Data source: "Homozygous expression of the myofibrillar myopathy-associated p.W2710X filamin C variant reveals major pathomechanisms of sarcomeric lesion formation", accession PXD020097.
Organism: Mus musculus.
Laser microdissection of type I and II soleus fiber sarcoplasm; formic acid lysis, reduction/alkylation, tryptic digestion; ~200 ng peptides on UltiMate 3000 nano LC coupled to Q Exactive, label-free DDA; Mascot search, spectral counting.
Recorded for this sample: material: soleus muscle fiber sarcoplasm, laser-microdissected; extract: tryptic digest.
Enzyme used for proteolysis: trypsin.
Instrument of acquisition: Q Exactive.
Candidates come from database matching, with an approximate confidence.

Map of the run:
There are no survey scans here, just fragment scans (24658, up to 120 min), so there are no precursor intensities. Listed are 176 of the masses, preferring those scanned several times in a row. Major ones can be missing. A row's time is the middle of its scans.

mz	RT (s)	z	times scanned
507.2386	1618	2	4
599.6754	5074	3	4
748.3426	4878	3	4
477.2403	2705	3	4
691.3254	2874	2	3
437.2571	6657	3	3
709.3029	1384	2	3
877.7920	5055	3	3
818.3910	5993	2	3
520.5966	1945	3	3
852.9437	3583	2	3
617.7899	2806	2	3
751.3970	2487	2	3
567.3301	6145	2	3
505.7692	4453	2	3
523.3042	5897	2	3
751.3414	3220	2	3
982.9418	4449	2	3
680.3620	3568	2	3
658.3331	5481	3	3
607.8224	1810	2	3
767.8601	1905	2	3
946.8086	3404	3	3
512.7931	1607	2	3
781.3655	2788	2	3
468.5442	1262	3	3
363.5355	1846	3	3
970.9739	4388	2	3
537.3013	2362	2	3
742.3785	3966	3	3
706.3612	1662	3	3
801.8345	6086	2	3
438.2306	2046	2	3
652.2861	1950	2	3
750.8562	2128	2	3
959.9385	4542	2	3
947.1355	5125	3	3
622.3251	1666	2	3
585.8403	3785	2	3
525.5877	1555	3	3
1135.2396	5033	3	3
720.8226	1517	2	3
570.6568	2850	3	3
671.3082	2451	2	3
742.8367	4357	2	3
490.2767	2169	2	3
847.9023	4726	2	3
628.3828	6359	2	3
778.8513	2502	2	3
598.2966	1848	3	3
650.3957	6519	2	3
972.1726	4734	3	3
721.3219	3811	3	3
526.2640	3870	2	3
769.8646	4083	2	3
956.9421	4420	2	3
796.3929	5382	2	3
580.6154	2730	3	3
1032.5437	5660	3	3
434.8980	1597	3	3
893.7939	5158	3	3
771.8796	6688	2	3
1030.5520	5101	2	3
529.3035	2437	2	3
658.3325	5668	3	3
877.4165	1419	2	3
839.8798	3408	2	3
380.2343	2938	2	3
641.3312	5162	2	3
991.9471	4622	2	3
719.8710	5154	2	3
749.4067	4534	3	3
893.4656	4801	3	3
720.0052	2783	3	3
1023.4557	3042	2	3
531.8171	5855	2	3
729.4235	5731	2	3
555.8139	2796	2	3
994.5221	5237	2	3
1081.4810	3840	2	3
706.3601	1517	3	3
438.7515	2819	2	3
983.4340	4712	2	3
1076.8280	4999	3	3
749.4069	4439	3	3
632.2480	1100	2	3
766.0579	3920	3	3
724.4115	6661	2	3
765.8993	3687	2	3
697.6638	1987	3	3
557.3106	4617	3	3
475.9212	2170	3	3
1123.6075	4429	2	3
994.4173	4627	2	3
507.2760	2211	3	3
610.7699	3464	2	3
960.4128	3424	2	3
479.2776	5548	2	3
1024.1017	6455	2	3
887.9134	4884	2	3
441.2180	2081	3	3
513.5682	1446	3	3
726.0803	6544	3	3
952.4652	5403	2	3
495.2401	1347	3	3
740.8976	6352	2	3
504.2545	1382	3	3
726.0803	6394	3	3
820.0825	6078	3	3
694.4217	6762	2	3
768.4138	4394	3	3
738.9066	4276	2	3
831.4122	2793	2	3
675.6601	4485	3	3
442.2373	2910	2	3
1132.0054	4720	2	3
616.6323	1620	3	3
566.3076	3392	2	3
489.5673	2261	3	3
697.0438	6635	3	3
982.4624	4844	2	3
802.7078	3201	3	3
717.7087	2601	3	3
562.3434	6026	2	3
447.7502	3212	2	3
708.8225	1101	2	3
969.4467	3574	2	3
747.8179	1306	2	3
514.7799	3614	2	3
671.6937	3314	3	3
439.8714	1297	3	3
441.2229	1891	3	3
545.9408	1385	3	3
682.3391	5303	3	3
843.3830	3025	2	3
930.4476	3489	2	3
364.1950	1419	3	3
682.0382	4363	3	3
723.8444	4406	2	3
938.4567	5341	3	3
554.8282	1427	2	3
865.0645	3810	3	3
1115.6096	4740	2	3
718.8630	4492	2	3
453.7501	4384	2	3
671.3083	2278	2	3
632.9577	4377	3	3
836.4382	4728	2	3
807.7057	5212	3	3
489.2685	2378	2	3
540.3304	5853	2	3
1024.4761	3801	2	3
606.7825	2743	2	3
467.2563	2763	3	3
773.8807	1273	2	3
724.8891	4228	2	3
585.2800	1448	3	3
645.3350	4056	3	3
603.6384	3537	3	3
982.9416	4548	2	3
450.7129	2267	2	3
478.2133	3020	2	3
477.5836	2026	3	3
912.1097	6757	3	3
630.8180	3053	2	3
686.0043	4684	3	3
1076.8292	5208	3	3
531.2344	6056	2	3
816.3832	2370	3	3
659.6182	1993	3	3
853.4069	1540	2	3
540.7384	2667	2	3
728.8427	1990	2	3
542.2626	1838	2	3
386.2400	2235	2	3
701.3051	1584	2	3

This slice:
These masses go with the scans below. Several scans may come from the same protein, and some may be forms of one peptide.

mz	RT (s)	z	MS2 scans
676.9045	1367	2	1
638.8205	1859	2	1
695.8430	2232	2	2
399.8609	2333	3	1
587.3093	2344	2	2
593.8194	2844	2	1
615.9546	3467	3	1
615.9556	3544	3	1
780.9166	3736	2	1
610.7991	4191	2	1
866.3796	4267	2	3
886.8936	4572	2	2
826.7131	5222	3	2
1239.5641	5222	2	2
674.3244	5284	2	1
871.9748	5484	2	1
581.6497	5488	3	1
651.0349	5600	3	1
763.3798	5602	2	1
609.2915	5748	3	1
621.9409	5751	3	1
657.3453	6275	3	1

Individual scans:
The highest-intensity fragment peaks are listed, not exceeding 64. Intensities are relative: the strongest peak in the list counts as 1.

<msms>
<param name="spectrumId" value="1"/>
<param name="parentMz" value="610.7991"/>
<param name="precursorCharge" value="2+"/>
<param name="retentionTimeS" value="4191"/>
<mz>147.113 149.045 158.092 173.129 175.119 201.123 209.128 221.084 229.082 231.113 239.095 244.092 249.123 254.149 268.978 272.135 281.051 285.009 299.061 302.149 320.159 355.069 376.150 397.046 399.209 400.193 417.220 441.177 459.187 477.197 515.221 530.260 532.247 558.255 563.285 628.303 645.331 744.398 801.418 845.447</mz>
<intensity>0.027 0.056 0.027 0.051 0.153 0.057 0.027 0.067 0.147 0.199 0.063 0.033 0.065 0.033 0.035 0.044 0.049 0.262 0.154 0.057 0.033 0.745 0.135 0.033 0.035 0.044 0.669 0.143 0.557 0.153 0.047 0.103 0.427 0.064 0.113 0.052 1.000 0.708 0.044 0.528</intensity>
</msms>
Match: [+27.9949]-EAFTVIDQNR (90%)
From: Myosin regulatory light chain 11 (Myl11, P97457)
Explained peaks: 158.092: y1-NH3, 173.129: int(TV-CO), 175.119: y1, 201.123: int(TV), 229.082: b2, 231.113: int(FT-H2O), 244.092: int(DQ), 249.123: int(FT), 272.135: y2-NH3, 302.149: int(AFT-H2O), 320.159: int(AFT), 376.150: b3, 399.209: y3-H2O, 400.193: y3-NH3, 417.220: y3, 459.187: b4-H2O, 477.197: b4, 515.221: y4-NH3, 532.247: y4, 558.255: b5-H2O, 628.303: y5-NH3, 645.331: y5, 744.398: y6, 845.447: y7

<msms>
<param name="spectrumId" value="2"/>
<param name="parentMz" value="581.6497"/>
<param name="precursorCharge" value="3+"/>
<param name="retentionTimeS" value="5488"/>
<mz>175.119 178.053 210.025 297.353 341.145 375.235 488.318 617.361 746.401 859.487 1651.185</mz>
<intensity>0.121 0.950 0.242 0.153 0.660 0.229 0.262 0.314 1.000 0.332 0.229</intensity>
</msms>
Match: LSVPQDLMIEELSLR (90%)
From: Myozenin-3 (Myoz3, Q8R4E4)
Explained peaks: 175.119: y1, 341.145: int(PQD), 375.235: y3, 488.318: y4, 617.361: y5, 746.401: y6, 859.487: y7

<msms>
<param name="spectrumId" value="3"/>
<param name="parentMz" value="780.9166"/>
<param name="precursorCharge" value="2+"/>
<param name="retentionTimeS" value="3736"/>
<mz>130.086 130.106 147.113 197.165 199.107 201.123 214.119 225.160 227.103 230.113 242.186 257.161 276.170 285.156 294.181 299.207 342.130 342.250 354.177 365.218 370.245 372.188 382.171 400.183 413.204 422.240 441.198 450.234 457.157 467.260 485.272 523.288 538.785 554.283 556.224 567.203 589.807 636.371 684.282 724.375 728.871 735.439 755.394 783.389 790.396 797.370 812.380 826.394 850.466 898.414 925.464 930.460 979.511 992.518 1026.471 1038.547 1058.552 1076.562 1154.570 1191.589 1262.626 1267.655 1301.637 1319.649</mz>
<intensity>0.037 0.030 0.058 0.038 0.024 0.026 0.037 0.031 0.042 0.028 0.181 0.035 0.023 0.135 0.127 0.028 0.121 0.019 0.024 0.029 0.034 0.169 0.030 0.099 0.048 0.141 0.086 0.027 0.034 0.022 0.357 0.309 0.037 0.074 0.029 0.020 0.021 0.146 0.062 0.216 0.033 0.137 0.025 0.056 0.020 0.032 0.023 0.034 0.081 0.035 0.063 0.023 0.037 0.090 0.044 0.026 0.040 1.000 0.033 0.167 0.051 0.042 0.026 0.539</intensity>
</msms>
Match: LKGADPEDVITGAFK (99%)
From: Myosin regulatory light chain 11 (Myl11, P97457)
Explained peaks: 130.086: y1-NH3, 147.113: y1, 199.107: int(PE-CO), 225.160: b2-NH3, 227.103: int(PE), 230.113: int(TGA), 242.186: b2, 257.161: int(KGA), 276.170: y2-H2O, 294.181: y2, 299.207: b3, 342.130: int(DPE), 342.250: a4, 365.218: y3, 370.245: b4, 372.188: int(KGAD), 422.240: y4, 441.198: int(PEDV), 457.157: int(DPED), 467.260: b5-H2O, 485.272: b5, 523.288: y5, 538.785: y10^2, 554.283: int(PEDVI), 589.807: b12-H2O^2, 636.371: y6, 724.375: y14^2, 735.439: y7, 826.394: b8, 850.466: y8, 925.464: b9, 979.511: y9, 1038.547: b10, 1058.552: y10-H2O, 1076.562: y10, 1191.589: y11, 1262.626: y12, 1267.655: b13, 1301.637: y13-H2O, 1319.649: y13

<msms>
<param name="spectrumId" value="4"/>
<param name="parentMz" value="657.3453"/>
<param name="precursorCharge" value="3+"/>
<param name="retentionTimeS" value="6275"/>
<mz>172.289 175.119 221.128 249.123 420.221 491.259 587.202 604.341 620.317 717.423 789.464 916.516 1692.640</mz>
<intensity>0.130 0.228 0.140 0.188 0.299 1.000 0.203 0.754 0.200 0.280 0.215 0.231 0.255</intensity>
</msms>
Match: FTFELSESLQAILASSAR (90%)
From: Myozenin-3 (Myoz3, Q8R4E4)
Explained peaks: 175.119: y1, 221.128: a2, 249.123: b2, 420.221: y4, 491.259: y5, 604.341: y6, 620.317: b5-H2O, 717.423: y7, 916.516: y9

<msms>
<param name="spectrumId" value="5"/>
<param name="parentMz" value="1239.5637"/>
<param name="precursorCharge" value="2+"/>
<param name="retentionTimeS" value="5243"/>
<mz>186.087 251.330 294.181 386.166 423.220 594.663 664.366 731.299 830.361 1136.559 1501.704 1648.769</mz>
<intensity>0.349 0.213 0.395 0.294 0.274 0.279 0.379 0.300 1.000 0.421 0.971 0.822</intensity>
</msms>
Match: [+57.0215]-AGAEGSSNVFSMFDQTQIQEFK (40%)
From: Myosin regulatory light chain 11 (Myl11, P97457), if the peptide is right
Explained peaks: 186.087: b2, 294.181: y2, 386.166: b4, 423.220: y3, 664.366: y5, 731.299: b8, 830.361: b9, 1136.559: y9, 1501.704: y12, 1648.769: y13

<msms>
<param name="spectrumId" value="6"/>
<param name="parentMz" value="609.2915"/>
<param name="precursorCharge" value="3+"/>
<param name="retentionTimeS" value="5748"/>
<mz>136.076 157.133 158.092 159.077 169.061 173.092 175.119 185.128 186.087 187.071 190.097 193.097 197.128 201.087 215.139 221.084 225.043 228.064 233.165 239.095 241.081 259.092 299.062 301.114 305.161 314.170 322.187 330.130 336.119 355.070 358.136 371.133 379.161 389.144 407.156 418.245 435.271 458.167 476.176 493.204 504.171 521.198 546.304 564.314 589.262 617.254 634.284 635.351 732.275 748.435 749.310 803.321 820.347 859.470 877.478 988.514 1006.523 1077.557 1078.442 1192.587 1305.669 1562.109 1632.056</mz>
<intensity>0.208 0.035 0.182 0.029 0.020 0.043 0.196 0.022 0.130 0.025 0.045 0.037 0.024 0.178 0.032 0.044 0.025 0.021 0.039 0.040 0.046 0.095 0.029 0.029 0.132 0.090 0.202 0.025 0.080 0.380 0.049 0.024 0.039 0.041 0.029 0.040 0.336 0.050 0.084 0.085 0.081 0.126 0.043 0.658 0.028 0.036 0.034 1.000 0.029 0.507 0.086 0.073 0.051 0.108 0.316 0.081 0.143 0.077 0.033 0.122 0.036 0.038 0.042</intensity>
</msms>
Match: NADGYIDAEELAEIFR (99%)
From: Troponin C, skeletal muscle (Tnnc2, P20801)
Explained peaks: 136.076: immonium Y, 157.133: int(LA-CO), 158.092: a2, 159.077: int(AD-CO), 169.061: b2-NH3, 173.092: int(AE-CO), 175.119: y1, 185.128: int(LA), 186.087: b2, 187.071: int(AD), 201.087: int(AE), 241.081: int(EE-H2O), 259.092: int(EE), 301.114: b3, 305.161: y2-NH3, 314.170: int(ELA), 322.187: y2, 330.130: int(AEE), 336.119: int(DGY), 358.136: b4, 407.156: int(ADGY), 418.245: y3-NH3, 435.271: y3, 493.204: a5, 504.171: b5-NH3, 521.198: b5, 546.304: y4-H2O, 564.314: y4, 617.254: b6-NH3, 634.284: b6, 635.351: y5, 748.435: y6, 749.310: b7, 803.321: b8-NH3, 820.347: b8, 859.470: y7-H2O, 877.478: y7, 988.514: y8-H2O, 1006.523: y8, 1077.557: y9, 1078.442: b10, 1192.587: y10, 1305.669: y11

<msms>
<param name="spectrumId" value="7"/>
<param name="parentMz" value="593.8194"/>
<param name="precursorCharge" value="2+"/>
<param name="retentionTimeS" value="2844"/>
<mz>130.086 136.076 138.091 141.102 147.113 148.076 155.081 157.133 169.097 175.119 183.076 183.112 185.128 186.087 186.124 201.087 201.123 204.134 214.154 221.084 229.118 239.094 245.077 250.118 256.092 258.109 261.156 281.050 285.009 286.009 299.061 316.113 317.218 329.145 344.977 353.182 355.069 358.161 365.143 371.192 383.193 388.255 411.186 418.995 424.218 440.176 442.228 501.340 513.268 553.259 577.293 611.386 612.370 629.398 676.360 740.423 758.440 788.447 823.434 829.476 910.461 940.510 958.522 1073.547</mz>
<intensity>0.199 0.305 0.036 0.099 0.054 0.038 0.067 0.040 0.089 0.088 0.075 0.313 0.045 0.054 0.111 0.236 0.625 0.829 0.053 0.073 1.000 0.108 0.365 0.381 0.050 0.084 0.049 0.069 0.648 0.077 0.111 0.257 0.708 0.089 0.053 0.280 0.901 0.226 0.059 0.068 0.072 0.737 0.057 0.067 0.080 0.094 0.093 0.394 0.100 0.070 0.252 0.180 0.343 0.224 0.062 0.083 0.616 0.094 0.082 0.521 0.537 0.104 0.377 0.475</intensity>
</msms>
Match: unknown

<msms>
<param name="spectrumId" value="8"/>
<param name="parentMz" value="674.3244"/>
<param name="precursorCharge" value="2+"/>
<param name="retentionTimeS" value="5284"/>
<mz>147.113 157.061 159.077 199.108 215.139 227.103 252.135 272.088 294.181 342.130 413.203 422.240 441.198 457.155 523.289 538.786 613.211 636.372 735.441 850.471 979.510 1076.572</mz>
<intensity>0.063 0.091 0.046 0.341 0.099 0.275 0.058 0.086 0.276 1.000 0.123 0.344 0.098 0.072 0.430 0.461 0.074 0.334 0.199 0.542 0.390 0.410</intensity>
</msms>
Against scan 3, this peptide measures about 213.18 Da lighter. The peaks in common include scan 3's y4, y5, y6, y7, y8, y9, y10 and y10^2. Moved by the same mass: that scan's b4 to 157.061 (b2 here), b5 to 272.088 (b3 here), b8 to 613.211 (b6 here).
Match: [+27.9949]-GADPEDVITGAFK (85%)
From: Myosin regulatory light chain 11 (Myl11, P97457)
Explained peaks: 147.113: y1, 157.061: b2, 159.077: int(TG), 199.108: int(PE-CO), 215.139: int(IT), 227.103: int(PE), 272.088: b3, 294.181: y2, 342.130: int(DPE), 422.240: y4, 441.198: int(PEDV), 457.155: int(DPED), 523.289: y5, 538.786: y10^2, 613.211: b6, 636.372: y6, 735.441: y7, 850.471: y8, 979.510: y9, 1076.572: y10

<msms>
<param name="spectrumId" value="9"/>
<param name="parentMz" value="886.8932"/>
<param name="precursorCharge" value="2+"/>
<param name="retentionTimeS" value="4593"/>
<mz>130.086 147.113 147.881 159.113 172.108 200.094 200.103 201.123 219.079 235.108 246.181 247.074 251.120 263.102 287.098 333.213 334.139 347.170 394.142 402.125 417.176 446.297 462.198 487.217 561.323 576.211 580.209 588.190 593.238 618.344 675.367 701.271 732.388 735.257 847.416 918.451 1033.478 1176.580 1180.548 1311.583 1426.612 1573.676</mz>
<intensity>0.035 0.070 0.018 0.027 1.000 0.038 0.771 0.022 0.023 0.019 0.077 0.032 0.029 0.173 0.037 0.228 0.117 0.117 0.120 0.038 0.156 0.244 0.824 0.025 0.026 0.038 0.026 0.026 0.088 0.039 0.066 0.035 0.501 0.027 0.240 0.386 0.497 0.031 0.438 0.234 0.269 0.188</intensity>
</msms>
Match: [+57.0215]-AAFDMFDADGGGDISVK (65%)
From: Troponin C, skeletal muscle (Tnnc2, P20801), if the peptide is right
Explained peaks: 130.086: y1-NH3, 147.113: y1, 172.108: a2, 200.103: b2, 201.123: int(IS), 219.079: int(DM-CO), 235.108: int(FD-CO), 246.181: y2, 247.074: int(DM), 263.102: int(FD), 287.098: int(DGGG), 333.213: y3, 334.139: int(AFD), 347.170: b3, 394.142: int(FDM), 446.297: y4, 462.198: b4, 561.323: y5, 593.238: b5, 618.344: y6, 675.367: y7, 732.388: y8, 847.416: y9, 918.451: y10, 1033.478: y11, 1180.548: y12, 1311.583: y13, 1426.612: y14, 1573.676: y15

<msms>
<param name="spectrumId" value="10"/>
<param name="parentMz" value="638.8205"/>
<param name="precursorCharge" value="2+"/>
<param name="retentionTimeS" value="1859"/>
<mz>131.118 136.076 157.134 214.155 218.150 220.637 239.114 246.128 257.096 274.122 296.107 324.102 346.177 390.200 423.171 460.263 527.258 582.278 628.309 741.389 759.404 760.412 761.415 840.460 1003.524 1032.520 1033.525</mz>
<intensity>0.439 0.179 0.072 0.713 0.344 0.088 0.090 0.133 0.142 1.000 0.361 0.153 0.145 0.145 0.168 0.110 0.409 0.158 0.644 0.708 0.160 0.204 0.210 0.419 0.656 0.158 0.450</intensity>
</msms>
Match: IC[+57.0215]YVITHGDAK (99%)
From: Myosin regulatory light chain 11 (Myl11, P97457)
Explained peaks: 136.076: immonium Y, 218.150: y2, 239.114: int(TH), 246.128: a2, 274.122: b2, 296.107: int(C[+57.0215]Y-CO), 324.102: int(C[+57.0215]Y), 390.200: y4, 423.171: int(C[+57.0215]YV), 527.258: y5, 582.278: y10^2, 628.309: y6, 741.389: y7, 840.460: y8, 1003.524: y9

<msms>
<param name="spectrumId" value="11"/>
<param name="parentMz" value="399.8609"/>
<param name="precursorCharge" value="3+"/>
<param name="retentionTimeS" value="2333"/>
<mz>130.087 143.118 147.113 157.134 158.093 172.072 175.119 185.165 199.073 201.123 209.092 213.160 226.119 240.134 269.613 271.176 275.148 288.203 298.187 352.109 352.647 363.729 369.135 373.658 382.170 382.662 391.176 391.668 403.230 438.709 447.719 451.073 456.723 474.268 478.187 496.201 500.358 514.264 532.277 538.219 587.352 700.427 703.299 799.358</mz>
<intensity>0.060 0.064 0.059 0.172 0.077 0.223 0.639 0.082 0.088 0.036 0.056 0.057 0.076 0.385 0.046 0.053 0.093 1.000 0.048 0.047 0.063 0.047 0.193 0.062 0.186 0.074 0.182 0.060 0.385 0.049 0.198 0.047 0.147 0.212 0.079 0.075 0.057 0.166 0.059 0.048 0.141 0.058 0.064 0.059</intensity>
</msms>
Match: DGIIDKEDLR, carrying an aluminium ion in place of three protons (+23.958 Da) at an undetermined site (90%)
From: Myosin regulatory light chain 11 (Myl11, P97457)
Explained peaks: 158.093: y1-NH3, 175.119: y1, 271.176: y2-NH3, 288.203: y2, 391.176: y6-H2O^2, 391.668: y6-NH3^2, 403.230: y3, 447.719: y7-H2O^2, 456.723: y7^2, 514.264: y4-H2O, 532.277: y4, 538.219: b5, 799.358: y6

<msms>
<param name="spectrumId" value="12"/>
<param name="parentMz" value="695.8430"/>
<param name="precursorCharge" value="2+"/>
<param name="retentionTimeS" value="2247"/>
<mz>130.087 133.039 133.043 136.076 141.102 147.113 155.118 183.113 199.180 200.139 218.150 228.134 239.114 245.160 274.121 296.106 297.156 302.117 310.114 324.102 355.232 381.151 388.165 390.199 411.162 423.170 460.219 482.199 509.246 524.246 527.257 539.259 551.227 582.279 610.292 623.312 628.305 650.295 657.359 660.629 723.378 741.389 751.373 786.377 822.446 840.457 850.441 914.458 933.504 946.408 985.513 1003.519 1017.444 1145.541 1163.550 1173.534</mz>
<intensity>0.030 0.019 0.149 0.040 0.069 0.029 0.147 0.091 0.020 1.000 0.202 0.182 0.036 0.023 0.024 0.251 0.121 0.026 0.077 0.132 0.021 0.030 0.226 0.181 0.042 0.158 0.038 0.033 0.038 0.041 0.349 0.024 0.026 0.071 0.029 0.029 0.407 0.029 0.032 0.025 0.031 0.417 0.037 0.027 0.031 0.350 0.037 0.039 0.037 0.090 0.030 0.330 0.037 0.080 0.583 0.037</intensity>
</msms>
Compared with scan 10, this peptide measures about 114.04 Da heavier. Shared peaks include that scan's y2, y4, y5, y6, y7, y8, y9 and y10^2. Shifted by that mass: that scan's b2 to 388.165 (b3 here).
Match: NIC[+57.0215]YVITHGDAK (99%)
From: Myosin regulatory light chain 11 (Myl11, P97457)
Explained peaks: 130.087: y1-NH3, 133.043: immonium C(cam), 136.076: immonium Y, 147.113: y1, 200.139: a2, 218.150: y2, 228.134: b2, 239.114: int(TH), 274.121: int(IC[+57.0215]), 296.106: int(C[+57.0215]Y-CO), 310.114: int(HGD), 324.102: int(C[+57.0215]Y), 381.151: int(HGDA), 388.165: b3, 390.199: y4, 411.162: int(THGD), 423.170: int(C[+57.0215]YV), 509.246: y5-H2O, 527.257: y5, 551.227: b4, 582.279: y10^2, 610.292: y6-H2O, 628.305: y6, 650.295: b5, 723.378: y7-H2O, 741.389: y7, 822.446: y8-H2O, 840.457: y8, 985.513: y9-H2O, 1003.519: y9, 1145.541: y10-H2O, 1163.550: y10, 1173.534: b10

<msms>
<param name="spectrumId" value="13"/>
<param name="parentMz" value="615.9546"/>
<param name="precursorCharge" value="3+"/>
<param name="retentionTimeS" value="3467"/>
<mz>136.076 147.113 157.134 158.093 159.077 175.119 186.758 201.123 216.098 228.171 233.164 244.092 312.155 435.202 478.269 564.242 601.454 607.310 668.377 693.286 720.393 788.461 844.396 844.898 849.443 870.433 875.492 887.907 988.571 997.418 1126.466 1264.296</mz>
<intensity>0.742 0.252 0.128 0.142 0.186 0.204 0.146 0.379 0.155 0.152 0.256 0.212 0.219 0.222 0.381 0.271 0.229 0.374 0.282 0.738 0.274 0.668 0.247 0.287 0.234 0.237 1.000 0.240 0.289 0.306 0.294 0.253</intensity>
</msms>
Match: ASGEH[+57.0215]VTEEEIESLMK (35%) / ASGEHVTE[+57.0215]EEIESLMK (15%) / ASGEHVTEE[+57.0215]EIESLMK (15%) / ASGE[+57.0215]HVTEEEIESLMK (10%)
From: Troponin C, skeletal muscle (Tnnc2, P20801), if the peptide is right
Explained peaks for the first candidate: 147.113: y1, 159.077: b2, 216.098: b3, 478.269: y4, 607.310: y5, 720.393: y6, 844.396: y14^2, 844.898: y14^2 13C, 849.443: y7, 887.907: y15^2, 997.418: b9, 1126.466: b10

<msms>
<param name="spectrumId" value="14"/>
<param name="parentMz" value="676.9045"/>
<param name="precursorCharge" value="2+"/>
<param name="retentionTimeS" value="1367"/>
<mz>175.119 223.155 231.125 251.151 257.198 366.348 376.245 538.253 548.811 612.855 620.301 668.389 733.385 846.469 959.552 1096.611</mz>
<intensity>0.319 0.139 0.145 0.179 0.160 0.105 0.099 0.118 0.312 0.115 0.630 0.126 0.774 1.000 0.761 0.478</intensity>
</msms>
Match: KKHLIIGVSSDR (99%)
From: ATP synthase F(1) complex subunit gamma, mitochondrial (Atp5f1c, Q91VR2)
Explained peaks: 175.119: y1, 223.155: int(HL-CO), 251.151: int(HL), 257.198: b2, 376.245: b3-H2O, 548.811: y10^2, 612.855: y11^2, 620.301: y6, 668.389: parent-NH3^2, 733.385: y7, 846.469: y8, 959.552: y9, 1096.611: y10

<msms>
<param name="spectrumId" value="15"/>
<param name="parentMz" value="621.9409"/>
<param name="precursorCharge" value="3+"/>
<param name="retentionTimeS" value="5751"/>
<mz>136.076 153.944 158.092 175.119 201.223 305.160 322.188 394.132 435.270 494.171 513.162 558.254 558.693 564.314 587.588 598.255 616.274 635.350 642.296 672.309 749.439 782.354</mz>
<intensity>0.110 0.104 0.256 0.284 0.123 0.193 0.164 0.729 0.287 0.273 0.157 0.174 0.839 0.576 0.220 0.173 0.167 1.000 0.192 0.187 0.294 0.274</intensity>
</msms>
Against scan 6, the neutral mass is about 37.95 Da heavier. Shared peaks include that scan's y1, y2, y3, y4 and y5.
Match: NADGYIDAEELAEIFR + a calcium ion in place of two protons (+37.947 Da) (site open) (90%)
From: Troponin C, skeletal muscle (Tnnc2, P20801)
Explained peaks: 136.076: immonium Y, 158.092: a2, 175.119: y1, 305.160: y2-NH3, 322.188: y2, 435.270: y3, 558.254: y9^2, 564.314: y4, 635.350: y5, 672.309: y11^2, 782.354: y13^2

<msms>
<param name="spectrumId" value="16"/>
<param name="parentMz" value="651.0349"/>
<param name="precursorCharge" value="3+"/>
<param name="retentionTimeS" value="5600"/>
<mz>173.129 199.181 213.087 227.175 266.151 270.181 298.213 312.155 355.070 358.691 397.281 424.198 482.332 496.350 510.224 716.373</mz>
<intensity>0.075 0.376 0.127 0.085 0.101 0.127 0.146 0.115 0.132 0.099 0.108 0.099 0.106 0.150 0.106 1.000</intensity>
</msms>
Match: LIAVVVPDVESLPSWAQK (90%)
From: Long-chain-fatty-acid--CoA ligase 1 (Acsl1, P41216)
Explained peaks: 199.181: a2, 213.087: int(PD), 227.175: b2, 270.181: int(AVV), 298.213: b3, 312.155: int(VPD), 358.691: y6^2, 397.281: b4, 496.350: b5, 716.373: y6

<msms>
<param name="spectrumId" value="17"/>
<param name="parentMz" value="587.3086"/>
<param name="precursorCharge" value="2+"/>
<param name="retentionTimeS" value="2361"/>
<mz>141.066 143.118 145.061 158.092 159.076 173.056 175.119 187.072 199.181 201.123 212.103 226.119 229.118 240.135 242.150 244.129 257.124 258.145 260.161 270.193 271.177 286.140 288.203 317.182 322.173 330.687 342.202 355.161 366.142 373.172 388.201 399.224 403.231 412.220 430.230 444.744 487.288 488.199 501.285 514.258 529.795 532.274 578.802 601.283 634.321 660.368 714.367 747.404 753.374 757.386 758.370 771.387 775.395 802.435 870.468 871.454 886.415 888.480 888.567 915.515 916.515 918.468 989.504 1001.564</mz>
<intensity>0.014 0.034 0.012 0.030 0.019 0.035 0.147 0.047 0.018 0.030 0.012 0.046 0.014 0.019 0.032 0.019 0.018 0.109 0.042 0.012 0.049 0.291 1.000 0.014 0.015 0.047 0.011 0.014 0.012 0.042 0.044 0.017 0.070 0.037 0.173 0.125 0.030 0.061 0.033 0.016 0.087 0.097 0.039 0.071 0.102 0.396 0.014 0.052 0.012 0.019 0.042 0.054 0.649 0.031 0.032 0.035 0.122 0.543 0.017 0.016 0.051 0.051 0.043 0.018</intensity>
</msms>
Compared with scan 11, this peptide measures about 23.96 Da lighter. Recurring here: that scan's y1, y2, y3 and y4. Moved by the same mass, divided by the ion's charge: scan 11's y6 to 775.395, y7^2 to 444.744.
Match: DGIIDKEDLR (99%)
From: Myosin regulatory light chain 11 (Myl11, P97457)
Explained peaks: 145.061: a2, 158.092: y1-NH3, 173.056: b2, 175.119: y1, 201.123: int(ID-CO), 229.118: int(ID), 244.129: int(DK), 258.145: a3, 270.193: y2-H2O, 271.177: y2-NH3, 286.140: b3, 288.203: y2, 322.173: y5-NH3^2, 330.687: y5^2, 342.202: int(IID), 355.161: int(DKE-H2O), 373.172: int(DKE), 388.201: y6^2, 399.224: b4, 403.231: y3, 444.744: y7^2, 488.199: int(DKED), 501.285: y8^2, 529.795: y9^2, 532.274: y4, 578.802: parent-NH3^2, 660.368: y5, 753.374: b7-H2O, 757.386: y6-H2O, 758.370: y6-NH3, 771.387: b7, 775.395: y6, 870.468: y7-H2O, 871.454: y7-NH3, 886.415: b8, 888.480: y7, 1001.564: y8

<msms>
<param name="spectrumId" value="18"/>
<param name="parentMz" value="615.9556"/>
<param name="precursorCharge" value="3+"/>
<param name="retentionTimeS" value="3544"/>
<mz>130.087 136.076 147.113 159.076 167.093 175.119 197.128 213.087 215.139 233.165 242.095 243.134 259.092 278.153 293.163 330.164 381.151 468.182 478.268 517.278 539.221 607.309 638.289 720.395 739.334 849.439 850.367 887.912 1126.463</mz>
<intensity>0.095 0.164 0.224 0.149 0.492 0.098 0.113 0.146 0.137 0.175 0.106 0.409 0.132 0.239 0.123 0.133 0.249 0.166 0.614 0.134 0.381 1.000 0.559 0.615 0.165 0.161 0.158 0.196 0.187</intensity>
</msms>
Match: ASGEH[+57.0215]VTEEEIESLMK (45%) / [+57.0215]-ASGEHVTEEEIESLMK (20%) / ASGE[+57.0215]HVTEEEIESLMK (10%)
From: Troponin C, skeletal muscle (Tnnc2, P20801), if the peptide is right
Explained peaks for the first candidate: 130.087: y1-NH3, 147.113: y1, 159.076: b2, 215.139: int(EI-CO), 243.134: int(EI), 259.092: int(EE), 278.153: y2, 330.164: int(VTE), 381.151: int(GEH[+57.0215]), 468.182: int(SGEH[+57.0215]), 478.268: y4, 539.221: b5, 607.309: y5, 638.289: b6, 720.395: y6, 739.334: b7, 849.439: y7, 887.912: y15^2, 1126.463: b10

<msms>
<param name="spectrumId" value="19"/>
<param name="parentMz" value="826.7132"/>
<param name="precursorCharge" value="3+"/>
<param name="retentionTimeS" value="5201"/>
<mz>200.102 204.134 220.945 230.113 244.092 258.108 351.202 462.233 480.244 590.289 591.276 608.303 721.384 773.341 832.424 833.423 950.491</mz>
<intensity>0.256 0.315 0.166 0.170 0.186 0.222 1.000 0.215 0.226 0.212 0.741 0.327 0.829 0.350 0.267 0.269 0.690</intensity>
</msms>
Match: unidentified

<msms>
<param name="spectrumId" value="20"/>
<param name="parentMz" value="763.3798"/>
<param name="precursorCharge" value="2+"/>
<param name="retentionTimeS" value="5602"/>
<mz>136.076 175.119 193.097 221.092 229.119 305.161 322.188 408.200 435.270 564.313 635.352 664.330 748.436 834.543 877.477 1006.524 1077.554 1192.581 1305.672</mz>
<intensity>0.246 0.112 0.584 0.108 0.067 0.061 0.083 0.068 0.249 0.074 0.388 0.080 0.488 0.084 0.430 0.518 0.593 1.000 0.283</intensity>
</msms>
Against scan 6, the neutral mass is about 300.11 Da lighter. Shared peaks include that scan's y4, y5, y6, y7, y8, y9, y10 and y11. Shifted by that mass: that scan's b5 to 221.092 (b2 here).
Match: GYIDAEELAEIFR (99%)
From: Troponin C, skeletal muscle (Tnnc2, P20801)
Explained peaks: 136.076: immonium Y, 175.119: y1, 193.097: a2, 221.092: b2, 229.119: int(ID), 305.161: y2-NH3, 322.188: y2, 435.270: y3, 564.313: y4, 635.352: y5, 748.436: y6, 877.477: y7, 1006.524: y8, 1077.554: y9, 1192.581: y10, 1305.672: y11

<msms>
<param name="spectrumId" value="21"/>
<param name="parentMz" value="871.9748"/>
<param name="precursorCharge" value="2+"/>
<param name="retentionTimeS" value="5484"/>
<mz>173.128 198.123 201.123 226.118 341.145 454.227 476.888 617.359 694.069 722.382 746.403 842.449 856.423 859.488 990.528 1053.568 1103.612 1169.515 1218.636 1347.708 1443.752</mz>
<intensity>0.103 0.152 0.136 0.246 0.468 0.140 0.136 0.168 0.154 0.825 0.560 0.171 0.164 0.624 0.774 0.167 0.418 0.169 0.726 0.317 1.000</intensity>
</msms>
Same neutral mass as scan 2, at another charge and at about the same time. Recurring here: scan 2's y5, y6 and y7.
Match: LSVPQDLMIEELSLR (99%)
From: Myozenin-3 (Myoz3, Q8R4E4)
Explained peaks: 173.128: a2, 198.123: int(PQ-CO), 201.123: b2, 226.118: int(PQ), 341.145: int(PQD), 454.227: int(PQDL), 617.359: y5, 722.382: y12^2, 746.403: y6, 859.488: y7, 990.528: y8, 1103.612: y9, 1218.636: y10, 1443.752: y12

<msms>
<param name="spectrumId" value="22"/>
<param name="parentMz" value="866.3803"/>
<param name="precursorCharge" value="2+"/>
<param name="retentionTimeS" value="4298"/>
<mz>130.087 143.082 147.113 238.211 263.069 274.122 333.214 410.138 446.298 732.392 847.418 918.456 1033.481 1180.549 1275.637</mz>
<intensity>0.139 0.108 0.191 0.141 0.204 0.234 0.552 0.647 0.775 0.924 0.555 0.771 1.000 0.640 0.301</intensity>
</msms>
Match: AAFDM[+15.9949]FDADGGGDISVK (99%)
From: Troponin C, skeletal muscle (Tnnc2, P20801)
Explained peaks: 130.087: y1-NH3, 143.082: b2, 147.113: y1, 263.069: int(DM[+15.9949]), 333.214: y3, 410.138: int(FDM[+15.9949]), 446.298: y4, 732.392: y8, 847.418: y9, 918.456: y10, 1033.481: y11, 1180.549: y12

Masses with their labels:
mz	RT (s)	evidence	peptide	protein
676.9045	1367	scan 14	KKHLIIGVSSDR	Atp5f1c
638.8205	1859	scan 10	IC[+57.0215]YVITHGDAK	Myl11
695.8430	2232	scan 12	NIC[+57.0215]YVITHGDAK	Myl11
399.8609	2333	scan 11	DGIIDKEDLR with an aluminium ion in place of three protons (+23.958 Da); the site is not settled	Myl11
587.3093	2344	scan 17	DGIIDKEDLR	Myl11
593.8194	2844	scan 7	not assigned	-
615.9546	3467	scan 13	ASGEH[+57.0215]VTEEEIESLMK (only a guess)	Tnnc2, if the peptide is right
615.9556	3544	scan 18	ASGEH[+57.0215]VTEEEIESLMK (only a guess)	Tnnc2, if the peptide is right
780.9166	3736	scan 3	LKGADPEDVITGAFK	Myl11
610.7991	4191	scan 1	[+27.9949]-EAFTVIDQNR	Myl11
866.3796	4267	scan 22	AAFDM[+15.9949]FDADGGGDISVK	Tnnc2
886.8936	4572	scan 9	[+57.0215]-AAFDMFDADGGGDISVK (uncertain)	Tnnc2, if the peptide is right
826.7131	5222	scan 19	not assigned	-
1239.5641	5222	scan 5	[+57.0215]-AGAEGSSNVFSMFDQTQIQEFK (only a guess)	Myl11, if the peptide is right
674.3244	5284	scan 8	[+27.9949]-GADPEDVITGAFK	Myl11
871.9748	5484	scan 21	LSVPQDLMIEELSLR	Myoz3
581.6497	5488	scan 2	LSVPQDLMIEELSLR	Myoz3
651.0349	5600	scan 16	LIAVVVPDVESLPSWAQK	Acsl1
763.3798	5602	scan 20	GYIDAEELAEIFR	Tnnc2
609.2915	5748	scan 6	NADGYIDAEELAEIFR	Tnnc2
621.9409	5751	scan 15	NADGYIDAEELAEIFR plus a calcium ion in place of two protons (+37.947 Da), site not determined	Tnnc2
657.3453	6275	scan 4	FTFELSESLQAILASSAR	Myoz3

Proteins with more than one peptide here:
- Scans 1, 3, 8, 10, 11, 12 and 17: 6 peptides of Myosin regulatory light chain 11 (Myl11, P97457). These scans cover residues 32-51, 91-105 and 155-166 of its 169 residues. Scan 5 may belong here too.
- Scans 2, 4 and 21: 2 peptides of Myozenin-3 (Myoz3, Q8R4E4). These scans cover residues 30-44 and 62-79 of its 245 residues.
- Scans 6, 15, 20 and 22: 3 peptides of Troponin C, skeletal muscle (Tnnc2, P20801). These scans cover residues 22-38 and 106-121 of its 160 residues. Scans 9, 13 and 18 may belong here too.